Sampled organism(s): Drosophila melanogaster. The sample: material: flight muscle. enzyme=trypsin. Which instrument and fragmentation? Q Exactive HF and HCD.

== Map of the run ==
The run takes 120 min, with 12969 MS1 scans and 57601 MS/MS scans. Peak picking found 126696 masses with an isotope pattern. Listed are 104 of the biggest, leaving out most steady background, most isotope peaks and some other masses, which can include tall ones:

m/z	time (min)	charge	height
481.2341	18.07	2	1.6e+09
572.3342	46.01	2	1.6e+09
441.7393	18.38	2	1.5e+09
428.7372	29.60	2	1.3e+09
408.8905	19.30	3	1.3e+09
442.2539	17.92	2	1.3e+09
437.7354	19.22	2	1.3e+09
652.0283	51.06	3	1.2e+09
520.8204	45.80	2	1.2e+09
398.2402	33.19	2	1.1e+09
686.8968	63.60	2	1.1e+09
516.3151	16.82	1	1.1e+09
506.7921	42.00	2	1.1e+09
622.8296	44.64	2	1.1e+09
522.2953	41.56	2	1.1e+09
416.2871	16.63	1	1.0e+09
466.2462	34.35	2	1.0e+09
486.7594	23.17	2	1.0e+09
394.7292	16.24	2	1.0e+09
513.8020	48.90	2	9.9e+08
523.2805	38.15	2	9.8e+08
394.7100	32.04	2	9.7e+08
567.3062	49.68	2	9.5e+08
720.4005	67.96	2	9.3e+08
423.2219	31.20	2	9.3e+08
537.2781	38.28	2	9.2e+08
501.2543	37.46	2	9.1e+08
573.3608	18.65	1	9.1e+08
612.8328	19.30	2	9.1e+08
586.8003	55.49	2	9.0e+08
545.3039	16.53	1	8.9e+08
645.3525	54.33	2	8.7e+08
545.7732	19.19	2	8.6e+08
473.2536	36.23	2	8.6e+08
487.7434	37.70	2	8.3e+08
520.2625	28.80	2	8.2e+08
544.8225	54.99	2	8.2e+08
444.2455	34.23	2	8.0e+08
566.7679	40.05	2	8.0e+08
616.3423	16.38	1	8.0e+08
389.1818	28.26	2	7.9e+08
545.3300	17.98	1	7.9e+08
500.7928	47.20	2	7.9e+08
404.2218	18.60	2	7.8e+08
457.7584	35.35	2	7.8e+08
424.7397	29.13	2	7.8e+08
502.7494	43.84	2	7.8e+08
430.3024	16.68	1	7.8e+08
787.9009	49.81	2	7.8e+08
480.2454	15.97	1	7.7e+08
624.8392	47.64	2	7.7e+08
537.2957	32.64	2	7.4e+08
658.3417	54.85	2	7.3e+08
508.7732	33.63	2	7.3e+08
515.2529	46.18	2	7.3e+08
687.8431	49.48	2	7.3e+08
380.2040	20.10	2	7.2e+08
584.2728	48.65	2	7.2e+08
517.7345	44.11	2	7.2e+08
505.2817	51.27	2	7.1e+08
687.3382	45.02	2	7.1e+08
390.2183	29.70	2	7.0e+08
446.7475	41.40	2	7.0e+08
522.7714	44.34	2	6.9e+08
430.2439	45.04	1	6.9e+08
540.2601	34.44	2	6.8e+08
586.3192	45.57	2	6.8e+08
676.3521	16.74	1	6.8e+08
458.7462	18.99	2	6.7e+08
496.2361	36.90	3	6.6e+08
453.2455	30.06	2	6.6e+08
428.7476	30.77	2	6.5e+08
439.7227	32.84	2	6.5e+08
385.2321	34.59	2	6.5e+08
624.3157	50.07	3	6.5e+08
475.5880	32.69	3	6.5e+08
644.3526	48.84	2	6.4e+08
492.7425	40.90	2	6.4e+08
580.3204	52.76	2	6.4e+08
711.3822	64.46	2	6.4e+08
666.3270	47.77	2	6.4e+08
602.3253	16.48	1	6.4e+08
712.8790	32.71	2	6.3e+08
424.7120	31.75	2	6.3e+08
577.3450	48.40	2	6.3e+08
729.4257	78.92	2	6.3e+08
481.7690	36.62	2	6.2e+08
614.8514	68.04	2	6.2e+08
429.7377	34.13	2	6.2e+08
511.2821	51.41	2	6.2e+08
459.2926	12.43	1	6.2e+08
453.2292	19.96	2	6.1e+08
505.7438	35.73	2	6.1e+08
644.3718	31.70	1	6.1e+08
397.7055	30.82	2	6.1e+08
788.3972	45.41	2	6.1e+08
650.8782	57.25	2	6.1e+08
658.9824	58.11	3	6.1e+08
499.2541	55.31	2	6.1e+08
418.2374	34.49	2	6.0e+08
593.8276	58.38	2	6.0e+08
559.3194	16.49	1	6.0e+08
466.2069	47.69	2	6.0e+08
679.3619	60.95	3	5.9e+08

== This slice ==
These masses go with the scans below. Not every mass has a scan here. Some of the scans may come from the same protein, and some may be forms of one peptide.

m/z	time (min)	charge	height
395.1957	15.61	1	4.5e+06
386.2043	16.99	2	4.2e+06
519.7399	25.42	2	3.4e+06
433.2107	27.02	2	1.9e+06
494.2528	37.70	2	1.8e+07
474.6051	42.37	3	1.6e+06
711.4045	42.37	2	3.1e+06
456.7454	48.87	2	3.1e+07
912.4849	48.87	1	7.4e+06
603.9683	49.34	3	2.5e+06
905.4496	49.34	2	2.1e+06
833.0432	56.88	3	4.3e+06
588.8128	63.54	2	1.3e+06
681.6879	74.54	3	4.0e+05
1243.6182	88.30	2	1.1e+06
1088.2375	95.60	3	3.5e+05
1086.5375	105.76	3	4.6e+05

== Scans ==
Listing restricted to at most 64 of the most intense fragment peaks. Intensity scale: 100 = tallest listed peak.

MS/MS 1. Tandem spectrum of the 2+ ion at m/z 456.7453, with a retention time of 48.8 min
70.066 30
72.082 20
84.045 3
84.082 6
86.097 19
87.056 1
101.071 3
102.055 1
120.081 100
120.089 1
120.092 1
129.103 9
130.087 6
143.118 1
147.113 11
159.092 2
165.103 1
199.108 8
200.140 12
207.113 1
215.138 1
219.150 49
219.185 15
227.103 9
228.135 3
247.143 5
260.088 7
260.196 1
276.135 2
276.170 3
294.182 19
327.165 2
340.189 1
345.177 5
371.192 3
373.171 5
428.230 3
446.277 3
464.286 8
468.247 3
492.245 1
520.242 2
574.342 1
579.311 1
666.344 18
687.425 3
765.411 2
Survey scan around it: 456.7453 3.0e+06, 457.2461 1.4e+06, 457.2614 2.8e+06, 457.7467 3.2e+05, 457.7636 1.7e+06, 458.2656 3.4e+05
Peak assignments: 147.11 = y1 +K; 294.18 = y2 +F; 464.29 = y4 +GI; 579.31 = y5 +D; 666.34 = y6 +S; 765.41 = y7 +V; 247.14 = b2 +FV; 129.10 = y1-H2O; 130.09 = y1-NH3; 276.17 = y2-H2O; 446.28 = y4-H2O; 219.15 = a2; 260.09 = int(SDG); 373.17 = int(SDGI); 72.08 = imm V; 84.08 = imm K-NH3; 86.10 = imm L/I; 120.08 = imm F
Peptide call: FVSDGIFK
Chance of being right: 99%
From: Small ribosomal subunit protein uS3 (RpS3, Q06559)

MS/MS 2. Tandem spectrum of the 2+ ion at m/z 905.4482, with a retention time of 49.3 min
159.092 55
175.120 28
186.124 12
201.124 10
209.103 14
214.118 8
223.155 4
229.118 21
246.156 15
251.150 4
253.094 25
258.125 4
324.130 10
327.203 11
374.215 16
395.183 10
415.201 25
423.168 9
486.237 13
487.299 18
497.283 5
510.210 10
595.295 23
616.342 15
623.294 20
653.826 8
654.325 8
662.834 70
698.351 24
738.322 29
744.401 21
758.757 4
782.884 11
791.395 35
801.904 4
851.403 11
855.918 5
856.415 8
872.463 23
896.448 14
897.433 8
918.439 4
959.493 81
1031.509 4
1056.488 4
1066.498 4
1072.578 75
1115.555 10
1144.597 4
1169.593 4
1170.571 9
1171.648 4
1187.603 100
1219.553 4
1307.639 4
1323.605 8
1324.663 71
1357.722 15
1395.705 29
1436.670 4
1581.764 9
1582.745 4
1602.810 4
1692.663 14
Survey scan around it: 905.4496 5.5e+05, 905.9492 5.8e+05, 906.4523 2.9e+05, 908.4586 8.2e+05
Peak assignments: 175.12 = y1 +R; 246.16 = y2 +A; 374.22 = y3 +Q; 487.30 = y4 +L; 616.34 = y5 +E; 744.40 = y6 +Q; 872.46 = y7 +Q; 959.49 = y8 +S; 1072.58 = y9 +L; 1187.60 = y10 +D; 1324.66 = y11 +H; 662.83 = y11^2; 1395.71 = y12 +A; 698.35 = y12^2; 1581.76 = y13 +W; 791.40 = y13^2; 855.92 = y14^2 +E; 229.12 = b2 +VE; 415.20 = b3 +W; 486.24 = b4 +A; 623.29 = b5 +H; 738.32 = b6 +D; 851.40 = b7 +L; 1066.50 = b9 +SQ; 1323.61 = b11 +QE; 1436.67 = b12 +L; 782.88 = b13^2 +Q; 1169.59 = y10-H2O; 1170.57 = y10-NH3; 1307.64 = y11-NH3; 653.83 = y11-H2O^2; 654.33 = y11-NH3^2; 201.12 = a2; 896.45 = parent-H2O^2; 209.10 = int(AH); 253.09 = int(HD); 258.13 = int(WA); 324.13 = int(AHD); 395.18 = int(WAH); 510.21 = int(WAHD); 159.09 = imm W; 856.42 = y14^2 iso1
Peptide call: VEWAHDLSQQELQAR
Chance of being right: 99%
From: GM08665p (l(2)k14505, Q8T3M6)

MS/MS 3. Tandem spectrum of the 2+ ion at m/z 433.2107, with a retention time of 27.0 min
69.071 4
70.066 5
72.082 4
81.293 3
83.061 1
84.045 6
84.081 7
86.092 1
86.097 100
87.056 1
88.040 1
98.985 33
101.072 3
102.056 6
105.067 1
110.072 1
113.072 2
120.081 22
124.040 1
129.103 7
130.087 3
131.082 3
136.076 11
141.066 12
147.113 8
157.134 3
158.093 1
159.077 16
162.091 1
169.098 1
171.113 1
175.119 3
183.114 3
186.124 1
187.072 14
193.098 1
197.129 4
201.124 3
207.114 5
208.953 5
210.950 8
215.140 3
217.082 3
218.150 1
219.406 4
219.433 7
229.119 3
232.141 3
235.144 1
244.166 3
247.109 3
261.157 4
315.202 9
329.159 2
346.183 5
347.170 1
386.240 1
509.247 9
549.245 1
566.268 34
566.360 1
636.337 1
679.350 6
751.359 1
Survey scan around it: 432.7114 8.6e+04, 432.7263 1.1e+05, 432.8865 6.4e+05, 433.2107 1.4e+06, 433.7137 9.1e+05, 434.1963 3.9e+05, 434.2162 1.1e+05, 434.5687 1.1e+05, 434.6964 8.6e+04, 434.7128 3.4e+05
Peak assignments: 175.12 = y1 +R; 232.14 = y2 +G; 346.18 = y3 +N; 509.25 = y4 +Y; 566.27 = y5 +G; 679.35 = y6 +I; 187.07 = b2 +GE; 158.09 = y1-NH3; 329.16 = y3-NH3; 549.25 = y5-NH3; 159.08 = a2; 171.11 = int(IG); 84.05 = imm E-H2O; 86.10 = imm L/I; 87.06 = imm N; 102.06 = imm E; 136.08 = imm Y
Peptide call: GEIGYNGR
Chance of being right: 99%
From: Viking, isoform A (vkg, Q9VMV5)

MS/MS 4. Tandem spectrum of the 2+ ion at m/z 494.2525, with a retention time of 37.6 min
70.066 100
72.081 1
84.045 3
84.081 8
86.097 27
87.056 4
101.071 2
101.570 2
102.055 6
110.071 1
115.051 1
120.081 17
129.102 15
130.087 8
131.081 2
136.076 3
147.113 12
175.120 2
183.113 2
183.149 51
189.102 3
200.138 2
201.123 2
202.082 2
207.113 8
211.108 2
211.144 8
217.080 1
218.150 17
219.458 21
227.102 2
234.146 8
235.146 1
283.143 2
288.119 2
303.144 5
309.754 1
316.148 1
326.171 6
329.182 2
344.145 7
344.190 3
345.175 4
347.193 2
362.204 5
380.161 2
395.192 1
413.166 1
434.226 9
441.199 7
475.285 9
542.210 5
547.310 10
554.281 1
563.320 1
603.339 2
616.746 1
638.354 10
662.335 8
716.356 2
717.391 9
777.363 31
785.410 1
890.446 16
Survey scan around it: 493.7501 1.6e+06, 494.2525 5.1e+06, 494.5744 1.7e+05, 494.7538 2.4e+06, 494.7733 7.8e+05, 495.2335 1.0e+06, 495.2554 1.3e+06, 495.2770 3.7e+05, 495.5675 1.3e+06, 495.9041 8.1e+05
Peak assignments: 147.11 = y1 +K; 218.15 = y2 +A; 347.19 = y3 +E; 434.23 = y4 +S; 547.31 = y5 +L; 662.34 = y6 +D; 777.36 = y7 +D; 890.45 = y8 +L; 211.14 = b2 +PL; 326.17 = b3 +D; 441.20 = b4 +D; 554.28 = b5 +L; 129.10 = y1-H2O; 130.09 = y1-NH3; 200.14 = y2-H2O; 201.12 = y2-NH3; 329.18 = y3-H2O; 183.15 = a2; 217.08 = int(SE); 288.12 = int(SEA); 316.15 = int(DLS); 344.15 = int(LDD); 70.07 = imm P; 84.05 = imm E-H2O; 84.08 = imm K-NH3; 86.10 = imm L/I; 102.06 = imm E
Peptide call: PLDDLSEAK
Chance of being right: 99%
From: Small ribosomal subunit protein uS3 (RpS3, Q06559)

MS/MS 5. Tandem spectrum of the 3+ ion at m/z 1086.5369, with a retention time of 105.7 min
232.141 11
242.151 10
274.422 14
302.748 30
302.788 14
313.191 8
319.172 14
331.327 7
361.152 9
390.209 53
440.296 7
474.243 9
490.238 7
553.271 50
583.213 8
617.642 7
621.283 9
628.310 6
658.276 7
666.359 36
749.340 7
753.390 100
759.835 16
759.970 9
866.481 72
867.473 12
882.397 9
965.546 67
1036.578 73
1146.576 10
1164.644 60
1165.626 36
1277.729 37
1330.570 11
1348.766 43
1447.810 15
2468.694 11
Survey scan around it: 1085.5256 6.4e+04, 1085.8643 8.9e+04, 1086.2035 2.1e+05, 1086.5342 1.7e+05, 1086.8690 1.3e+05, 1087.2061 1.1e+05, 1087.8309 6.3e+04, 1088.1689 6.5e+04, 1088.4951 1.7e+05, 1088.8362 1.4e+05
Peak assignments: nothing assigned
Peptide call: unassigned

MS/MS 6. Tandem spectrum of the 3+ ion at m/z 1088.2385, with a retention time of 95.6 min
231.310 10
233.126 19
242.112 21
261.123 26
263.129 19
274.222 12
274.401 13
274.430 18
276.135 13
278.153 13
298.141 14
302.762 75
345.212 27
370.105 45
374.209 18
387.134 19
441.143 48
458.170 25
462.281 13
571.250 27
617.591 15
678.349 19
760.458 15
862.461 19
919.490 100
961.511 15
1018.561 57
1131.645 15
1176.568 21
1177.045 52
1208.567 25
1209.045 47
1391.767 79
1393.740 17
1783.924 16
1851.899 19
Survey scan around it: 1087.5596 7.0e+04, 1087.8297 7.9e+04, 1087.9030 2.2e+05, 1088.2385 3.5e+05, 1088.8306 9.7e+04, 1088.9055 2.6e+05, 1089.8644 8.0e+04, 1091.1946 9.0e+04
Peak assignments: 278.15 = y2 +MK; 462.28 = y4 +AI; 678.35 = y6 +SE; 862.46 = y8 +AI; 919.49 = y9 +G; 1018.56 = y10 +V; 1131.65 = y11 +L; 1391.77 = y13 +PY; 961.51 = b9; 261.12 = y2-NH3; 374.21 = y3-NH3; 242.11 = b3-H2O; 1851.90 = b19-H2O; 276.14 = int(FQ)
Peptide call: STAEAFQILISHALGDAGSPYLVGAISEAIMK picked at isotope +2
Chance of being right: 90%
From: Protein spinster (spin, Q9GQQ0)

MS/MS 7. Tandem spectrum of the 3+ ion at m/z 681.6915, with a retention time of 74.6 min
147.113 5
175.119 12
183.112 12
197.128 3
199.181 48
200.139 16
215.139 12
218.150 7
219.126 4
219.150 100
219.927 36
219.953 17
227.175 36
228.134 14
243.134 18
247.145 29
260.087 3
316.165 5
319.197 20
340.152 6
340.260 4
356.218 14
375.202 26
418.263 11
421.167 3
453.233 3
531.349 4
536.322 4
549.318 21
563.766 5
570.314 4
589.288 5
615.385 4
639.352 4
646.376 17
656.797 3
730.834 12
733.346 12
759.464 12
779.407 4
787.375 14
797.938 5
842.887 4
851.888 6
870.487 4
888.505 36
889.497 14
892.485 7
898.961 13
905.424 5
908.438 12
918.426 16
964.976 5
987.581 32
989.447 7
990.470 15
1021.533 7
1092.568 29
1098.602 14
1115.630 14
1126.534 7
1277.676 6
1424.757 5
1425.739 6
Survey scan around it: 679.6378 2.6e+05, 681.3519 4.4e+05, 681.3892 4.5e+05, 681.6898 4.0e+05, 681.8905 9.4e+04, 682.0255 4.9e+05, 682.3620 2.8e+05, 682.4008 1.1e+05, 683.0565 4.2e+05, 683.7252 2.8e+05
Against scan 1, the neutral mass is about 1130.58 Da heavier. Recurring here: scan 1's b2. Shifted by that mass: that scan's y1 to 1277.68 (y10 here), y2 to 1424.76 (y11 here).
Peak assignments: 175.12 = y1 +R; 536.32 = y4 +FLT; 779.41 = y6 +NE; 892.49 = y7 +L; 1021.53 = y8 +E; 1092.57 = y9 +A; 1277.68 = y10 +K[+57.0215]; 639.35 = y10^2; 1424.76 = y11 +F; 797.94 = y13^2 +GI; 898.96 = y15^2 +SD; 247.15 = b2 +FV; 316.17 = b3-H2O; 219.15 = a2; 260.09 = int(SDG)
Peptide call: FVSDGIFK[+57.0215]AELNEFLTR
Chance of being right: 90%
From: Small ribosomal subunit protein uS3 (RpS3, Q06559)

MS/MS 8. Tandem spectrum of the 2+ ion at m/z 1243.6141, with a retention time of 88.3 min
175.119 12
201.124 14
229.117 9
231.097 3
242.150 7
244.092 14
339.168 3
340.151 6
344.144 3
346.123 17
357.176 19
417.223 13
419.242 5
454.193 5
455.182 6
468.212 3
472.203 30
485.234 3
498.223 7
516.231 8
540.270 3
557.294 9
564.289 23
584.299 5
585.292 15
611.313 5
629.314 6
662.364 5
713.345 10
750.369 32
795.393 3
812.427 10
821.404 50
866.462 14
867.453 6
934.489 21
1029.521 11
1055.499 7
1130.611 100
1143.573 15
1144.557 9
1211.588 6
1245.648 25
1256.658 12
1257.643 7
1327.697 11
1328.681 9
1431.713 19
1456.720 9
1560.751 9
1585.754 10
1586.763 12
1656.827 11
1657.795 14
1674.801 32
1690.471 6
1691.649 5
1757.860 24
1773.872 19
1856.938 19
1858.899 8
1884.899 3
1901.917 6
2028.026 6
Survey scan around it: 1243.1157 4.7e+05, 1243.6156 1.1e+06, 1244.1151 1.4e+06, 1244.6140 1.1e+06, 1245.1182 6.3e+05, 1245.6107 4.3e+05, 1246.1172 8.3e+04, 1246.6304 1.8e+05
Peak assignments: 175.12 = y1 +R; 417.22 = y3 +NQ; 564.29 = y4 +F; 750.37 = y5 +W; 821.40 = y6 +A; 934.49 = y7 +I; 1130.61 = y9 +PV; 1245.65 = y10 +D; 1431.71 = y11 +W; 1560.75 = y12 +E; 1674.80 = y13 +N; 1773.87 = y14 +V; 1901.92 = y15 +Q; 229.12 = b2 +DL; 357.18 = b3 +Q; 472.20 = b4 +D; 585.29 = b5 +L; 713.35 = b6 +Q; 1055.50 = b9 +VNE; 1884.90 = y15-NH3; 339.17 = b3-H2O; 340.15 = b3-NH3; 454.19 = b4-H2O; 455.18 = b4-NH3; 795.39 = b7-NH3; 201.12 = a2; 557.29 = a5; 242.15 = int(LQ); 244.09 = int(QD); 485.23 = int(QDLQ)
Peptide call: DLQDLQVNEWDPVIAWFNQR
Chance of being right: 99%
From: GM08665p (l(2)k14505, Q8T3M6)
Probably mixed in: TEDIGIVTAEEALNYGFSGVMLR, 2+, precursor 1243.12. Ions: 231.10 = b2; 346.12 = b3; 419.24 = y3; 516.23 = b5; 629.31 = b6; 662.36 = y6; 1029.52 = y9; 1456.72 = b14; 1757.86 = y16

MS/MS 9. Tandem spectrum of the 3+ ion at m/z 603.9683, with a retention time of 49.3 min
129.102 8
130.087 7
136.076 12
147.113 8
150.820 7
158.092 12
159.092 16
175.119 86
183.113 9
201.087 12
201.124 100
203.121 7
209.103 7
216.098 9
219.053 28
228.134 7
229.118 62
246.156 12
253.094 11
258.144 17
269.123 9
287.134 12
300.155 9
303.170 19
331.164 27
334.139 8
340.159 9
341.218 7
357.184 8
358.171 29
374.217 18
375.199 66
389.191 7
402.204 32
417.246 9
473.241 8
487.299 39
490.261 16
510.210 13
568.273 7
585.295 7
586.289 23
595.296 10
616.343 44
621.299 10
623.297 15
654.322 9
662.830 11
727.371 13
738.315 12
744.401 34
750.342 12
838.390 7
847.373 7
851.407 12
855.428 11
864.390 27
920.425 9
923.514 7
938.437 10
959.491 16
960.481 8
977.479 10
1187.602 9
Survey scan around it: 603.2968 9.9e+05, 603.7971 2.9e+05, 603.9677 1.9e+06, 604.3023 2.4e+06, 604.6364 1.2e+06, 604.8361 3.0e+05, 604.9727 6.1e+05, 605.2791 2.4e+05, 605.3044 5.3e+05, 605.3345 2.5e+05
Same neutral mass as scan 2, in a different charge state and at about the same time. Shared peaks include scan 2's y2, y3, y4, y5, y6, y8, y10 and y11^2.
Peak assignments: 175.12 = y1 +R; 246.16 = y2 +A; 374.22 = y3 +Q; 487.30 = y4 +L; 616.34 = y5 +E; 744.40 = y6 +Q; 959.49 = y8 +SQ; 1187.60 = y10 +DL; 662.83 = y11^2 +H; 229.12 = b2 +VE; 623.30 = b5 +WAH; 738.32 = b6 +D; 851.41 = b7 +L; 938.44 = b8 +S; 158.09 = y1-NH3; 357.18 = y3-NH3; 727.37 = y6-NH3; 855.43 = y7-NH3; 585.30 = y10-H2O^2; 654.32 = y11-NH3^2; 920.43 = b8-H2O; 201.12 = a2; 595.30 = a5; 209.10 = int(AH); 216.10 = int(SQ); 253.09 = int(HD); 510.21 = int(WAHD); 159.09 = imm W
Peptide call: VEWAHDLSQQELQAR
Chance of being right: 99%
From: GM08665p (l(2)k14505, Q8T3M6)
Probably mixed in: DLLNEMSQQK, 2+, precursor 603.30. Ions: 147.11 = y1; 490.26 = y4; 621.30 = y5; 750.34 = y6; 864.39 = y7; 977.48 = y8

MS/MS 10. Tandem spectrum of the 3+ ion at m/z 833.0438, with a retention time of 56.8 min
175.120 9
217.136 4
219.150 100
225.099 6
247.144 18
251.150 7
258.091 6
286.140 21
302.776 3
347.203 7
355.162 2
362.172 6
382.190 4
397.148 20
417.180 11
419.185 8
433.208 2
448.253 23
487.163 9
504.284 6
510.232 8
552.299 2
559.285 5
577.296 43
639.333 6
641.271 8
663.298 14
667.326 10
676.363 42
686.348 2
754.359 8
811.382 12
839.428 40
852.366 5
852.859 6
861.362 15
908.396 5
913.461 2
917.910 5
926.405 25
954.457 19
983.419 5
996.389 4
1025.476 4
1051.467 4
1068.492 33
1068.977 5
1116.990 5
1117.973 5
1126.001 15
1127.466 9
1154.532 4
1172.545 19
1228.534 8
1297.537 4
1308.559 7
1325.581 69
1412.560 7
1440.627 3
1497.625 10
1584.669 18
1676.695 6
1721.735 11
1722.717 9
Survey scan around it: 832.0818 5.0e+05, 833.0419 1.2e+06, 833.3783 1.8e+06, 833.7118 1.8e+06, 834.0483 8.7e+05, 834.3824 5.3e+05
Peak assignments: 175.12 = y1 +R; 347.20 = y3 +AT; 448.25 = y4 +T; 577.30 = y5 +E; 676.36 = y6 +V; 839.43 = y7 +Y; 954.46 = y8 +D; 1068.49 = y9 +N; 1228.53 = y10 +C[+57.0215]; 1325.58 = y11 +P; 663.30 = y11^2; 1440.63 = y12 +D; 1497.63 = y13 +G; 1584.67 = y14 +S; 1721.74 = y15 +H; 861.36 = y15^2; 917.91 = y16^2 +I; 983.42 = y17^2 +M; 1126.00 = y20^2 +DGL; 247.14 = b2 +FV; 362.17 = b3 +D; 913.46 = b8; 1172.55 = b11 +SGD; 559.29 = y5-H2O; 1051.47 = y9-NH3; 1308.56 = y11-NH3; 852.37 = y15-H2O^2; 852.86 = y15-NH3^2; 1116.99 = y20-H2O^2; 1154.53 = b11-H2O; 219.15 = a2; 225.10 = int(HS); 251.15 = int(IH); 258.09 = int(PC[+57.0215]); 286.14 = int(DGL); 382.19 = int(MIH); 397.15 = int(HSGD); 417.18 = int(DGLM); 487.16 = int(DPC[+57.0215]N)
Peptide call: FVDGLMIHSGDPC[+57.0215]NDYVETATR
Chance of being right: 99%
From: Small ribosomal subunit protein uS3 (RpS3, Q06559)

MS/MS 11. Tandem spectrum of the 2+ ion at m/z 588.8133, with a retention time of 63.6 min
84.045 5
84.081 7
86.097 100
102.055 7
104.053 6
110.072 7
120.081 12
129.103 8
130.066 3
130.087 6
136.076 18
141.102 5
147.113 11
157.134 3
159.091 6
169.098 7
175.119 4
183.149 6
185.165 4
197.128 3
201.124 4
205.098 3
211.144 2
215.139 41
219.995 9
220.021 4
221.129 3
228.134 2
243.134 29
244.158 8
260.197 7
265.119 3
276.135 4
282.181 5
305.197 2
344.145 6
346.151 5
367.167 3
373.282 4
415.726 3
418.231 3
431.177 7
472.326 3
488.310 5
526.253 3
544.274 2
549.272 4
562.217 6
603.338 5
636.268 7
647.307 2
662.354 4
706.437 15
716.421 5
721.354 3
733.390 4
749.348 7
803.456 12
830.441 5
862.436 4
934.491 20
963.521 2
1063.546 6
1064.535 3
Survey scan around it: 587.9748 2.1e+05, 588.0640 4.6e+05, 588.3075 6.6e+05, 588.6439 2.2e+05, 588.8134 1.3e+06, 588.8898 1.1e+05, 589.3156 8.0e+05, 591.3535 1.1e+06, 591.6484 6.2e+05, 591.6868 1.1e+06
Peak assignments: 147.11 = y1 +K; 260.20 = y2 +I; 373.28 = y3 +I; 488.31 = y4 +D; 603.34 = y5 +D; 716.42 = y6 +L; 803.46 = y7 +S; 934.49 = y8 +M; 1063.55 = y9 +E; 243.13 = b2 +IE; 129.10 = y1-H2O; 130.09 = y1-NH3; 215.14 = a2; 201.12 = int(SL); 344.15 = int(LDD); 431.18 = int(SLDD); 84.05 = imm E-H2O; 84.08 = imm K-NH3; 86.10 = imm L/I; 102.06 = imm E; 104.05 = imm M
Peptide call: IEMSLDDIIK
Chance of being right: 99%
From: LD24793p (Ref1, Q9V3E7)

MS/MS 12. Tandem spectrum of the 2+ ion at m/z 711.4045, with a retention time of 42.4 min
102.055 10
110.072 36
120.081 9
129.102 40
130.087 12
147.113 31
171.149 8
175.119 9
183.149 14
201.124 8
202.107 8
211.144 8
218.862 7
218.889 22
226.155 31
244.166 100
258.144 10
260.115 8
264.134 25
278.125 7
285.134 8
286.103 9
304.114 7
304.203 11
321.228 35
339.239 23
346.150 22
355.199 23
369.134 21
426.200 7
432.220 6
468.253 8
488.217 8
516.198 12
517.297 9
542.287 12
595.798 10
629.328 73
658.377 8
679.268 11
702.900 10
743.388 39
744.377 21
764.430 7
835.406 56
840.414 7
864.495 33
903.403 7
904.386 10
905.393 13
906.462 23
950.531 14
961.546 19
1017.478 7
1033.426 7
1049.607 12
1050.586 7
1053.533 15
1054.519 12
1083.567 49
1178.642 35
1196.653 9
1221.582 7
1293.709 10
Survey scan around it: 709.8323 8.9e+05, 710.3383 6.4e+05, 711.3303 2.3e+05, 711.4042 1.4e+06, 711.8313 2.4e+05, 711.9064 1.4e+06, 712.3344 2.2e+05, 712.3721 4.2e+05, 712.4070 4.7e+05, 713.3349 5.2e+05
Peak assignments: 147.11 = y1 +K; 244.17 = y2 +P; 658.38 = y6; 1083.57 = y10; 542.29 = y10^2; 1196.65 = y11 +L; 1293.71 = y12 +P; 226.16 = b2 +KP; 339.24 = b3 +L; 764.43 = b7; 950.53 = b9 +SV; 1049.61 = b10 +V; 1178.64 = b11 +E; 129.10 = y1-H2O; 130.09 = y1-NH3; 355.20 = y3-H2O; 321.23 = b3-H2O; 426.20 = int(PDNV); 102.06 = imm E
Peptide call: KPLPDNVSVVEPK
Chance of being right: 99%
From: Small ribosomal subunit protein uS3 (RpS3, Q06559)

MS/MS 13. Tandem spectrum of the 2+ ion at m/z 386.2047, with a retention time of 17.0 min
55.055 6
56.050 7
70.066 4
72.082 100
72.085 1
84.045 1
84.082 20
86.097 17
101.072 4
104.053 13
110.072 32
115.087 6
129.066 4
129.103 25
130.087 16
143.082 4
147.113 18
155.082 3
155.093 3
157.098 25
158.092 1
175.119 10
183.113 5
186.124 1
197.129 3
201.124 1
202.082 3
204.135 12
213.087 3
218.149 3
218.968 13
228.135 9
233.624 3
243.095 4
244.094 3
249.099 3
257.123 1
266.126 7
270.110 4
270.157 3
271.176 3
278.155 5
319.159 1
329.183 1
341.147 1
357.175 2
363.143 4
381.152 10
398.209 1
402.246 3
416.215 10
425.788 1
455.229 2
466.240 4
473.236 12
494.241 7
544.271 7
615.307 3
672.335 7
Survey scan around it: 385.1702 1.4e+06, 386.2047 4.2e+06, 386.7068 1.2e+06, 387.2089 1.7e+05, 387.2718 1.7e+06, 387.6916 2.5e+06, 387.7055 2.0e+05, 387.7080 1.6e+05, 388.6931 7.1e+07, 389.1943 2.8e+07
Peak assignments: 147.11 = y1 +K; 204.14 = y2 +G; 319.16 = y3 +D; 416.22 = y4 +P; 473.24 = y5 +G; 544.27 = y6 +A; 615.31 = y7 +A; 672.34 = y8 +G; 157.10 = b2 +VG; 228.14 = b3 +A; 130.09 = y1-NH3; 186.12 = y2-H2O; 398.21 = y4-H2O; 455.23 = y5-H2O; 129.10 = a2; 101.07 = int(GA-CO); 115.09 = int(AA-CO); 129.07 = int(GA); 143.08 = int(AA); 155.08 = int(GP); 213.09 = int(PD); 257.12 = int(GAAG); 270.11 = int(GPD); 341.15 = int(AGPD); 70.07 = imm P; 72.08 = imm V; 84.08 = imm K-NH3
Peptide call: VGAAGPDGK
Chance of being right: 99%
From: Viking, isoform A (vkg, Q9VMV5)

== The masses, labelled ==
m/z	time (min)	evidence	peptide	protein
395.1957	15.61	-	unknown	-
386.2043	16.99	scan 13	VGAAGPDGK	vkg
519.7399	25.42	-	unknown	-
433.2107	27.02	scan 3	GEIGYNGR	vkg
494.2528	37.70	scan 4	PLDDLSEAK	RpS3
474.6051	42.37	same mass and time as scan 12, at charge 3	KPLPDNVSVVEPK	RpS3
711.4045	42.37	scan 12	KPLPDNVSVVEPK	RpS3
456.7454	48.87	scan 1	FVSDGIFK	RpS3
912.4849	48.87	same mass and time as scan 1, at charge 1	FVSDGIFK	RpS3
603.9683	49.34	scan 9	VEWAHDLSQQELQAR	GM08665p (Q8T3M6)
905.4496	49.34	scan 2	VEWAHDLSQQELQAR	GM08665p (Q8T3M6)
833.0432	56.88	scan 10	FVDGLMIHSGDPC[+57.0215]NDYVETATR	RpS3
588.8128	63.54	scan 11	IEMSLDDIIK	Ref1
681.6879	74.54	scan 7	FVSDGIFK[+57.0215]AELNEFLTR	RpS3
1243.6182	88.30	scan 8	DLQDLQVNEWDPVIAWFNQR	GM08665p (Q8T3M6)
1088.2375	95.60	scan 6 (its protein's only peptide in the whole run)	STAEAFQILISHALGDAGSPYLVGAISEAIMK picked at isotope +2	spin (rests on one peptide)
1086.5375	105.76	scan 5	unknown	-

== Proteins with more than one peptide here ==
- Scans 1, 4, 7, 10 and 12: 5 peptides of Small ribosomal subunit protein uS3 (RpS3, Q06559). These scans cover residues 13-29, 154-175, 204-216 and 236-244 of its 246 residues.
- Scans 2, 8 and 9: 2 peptides of GM08665p (l(2)k14505, Q8T3M6). These scans cover residues 140-159 and 242-256 of its 279 residues.
- Scans 3 and 13: 2 peptides of Viking, isoform A (vkg, Q9VMV5). These scans cover residues 593-601 and 954-961 of its 1940 residues.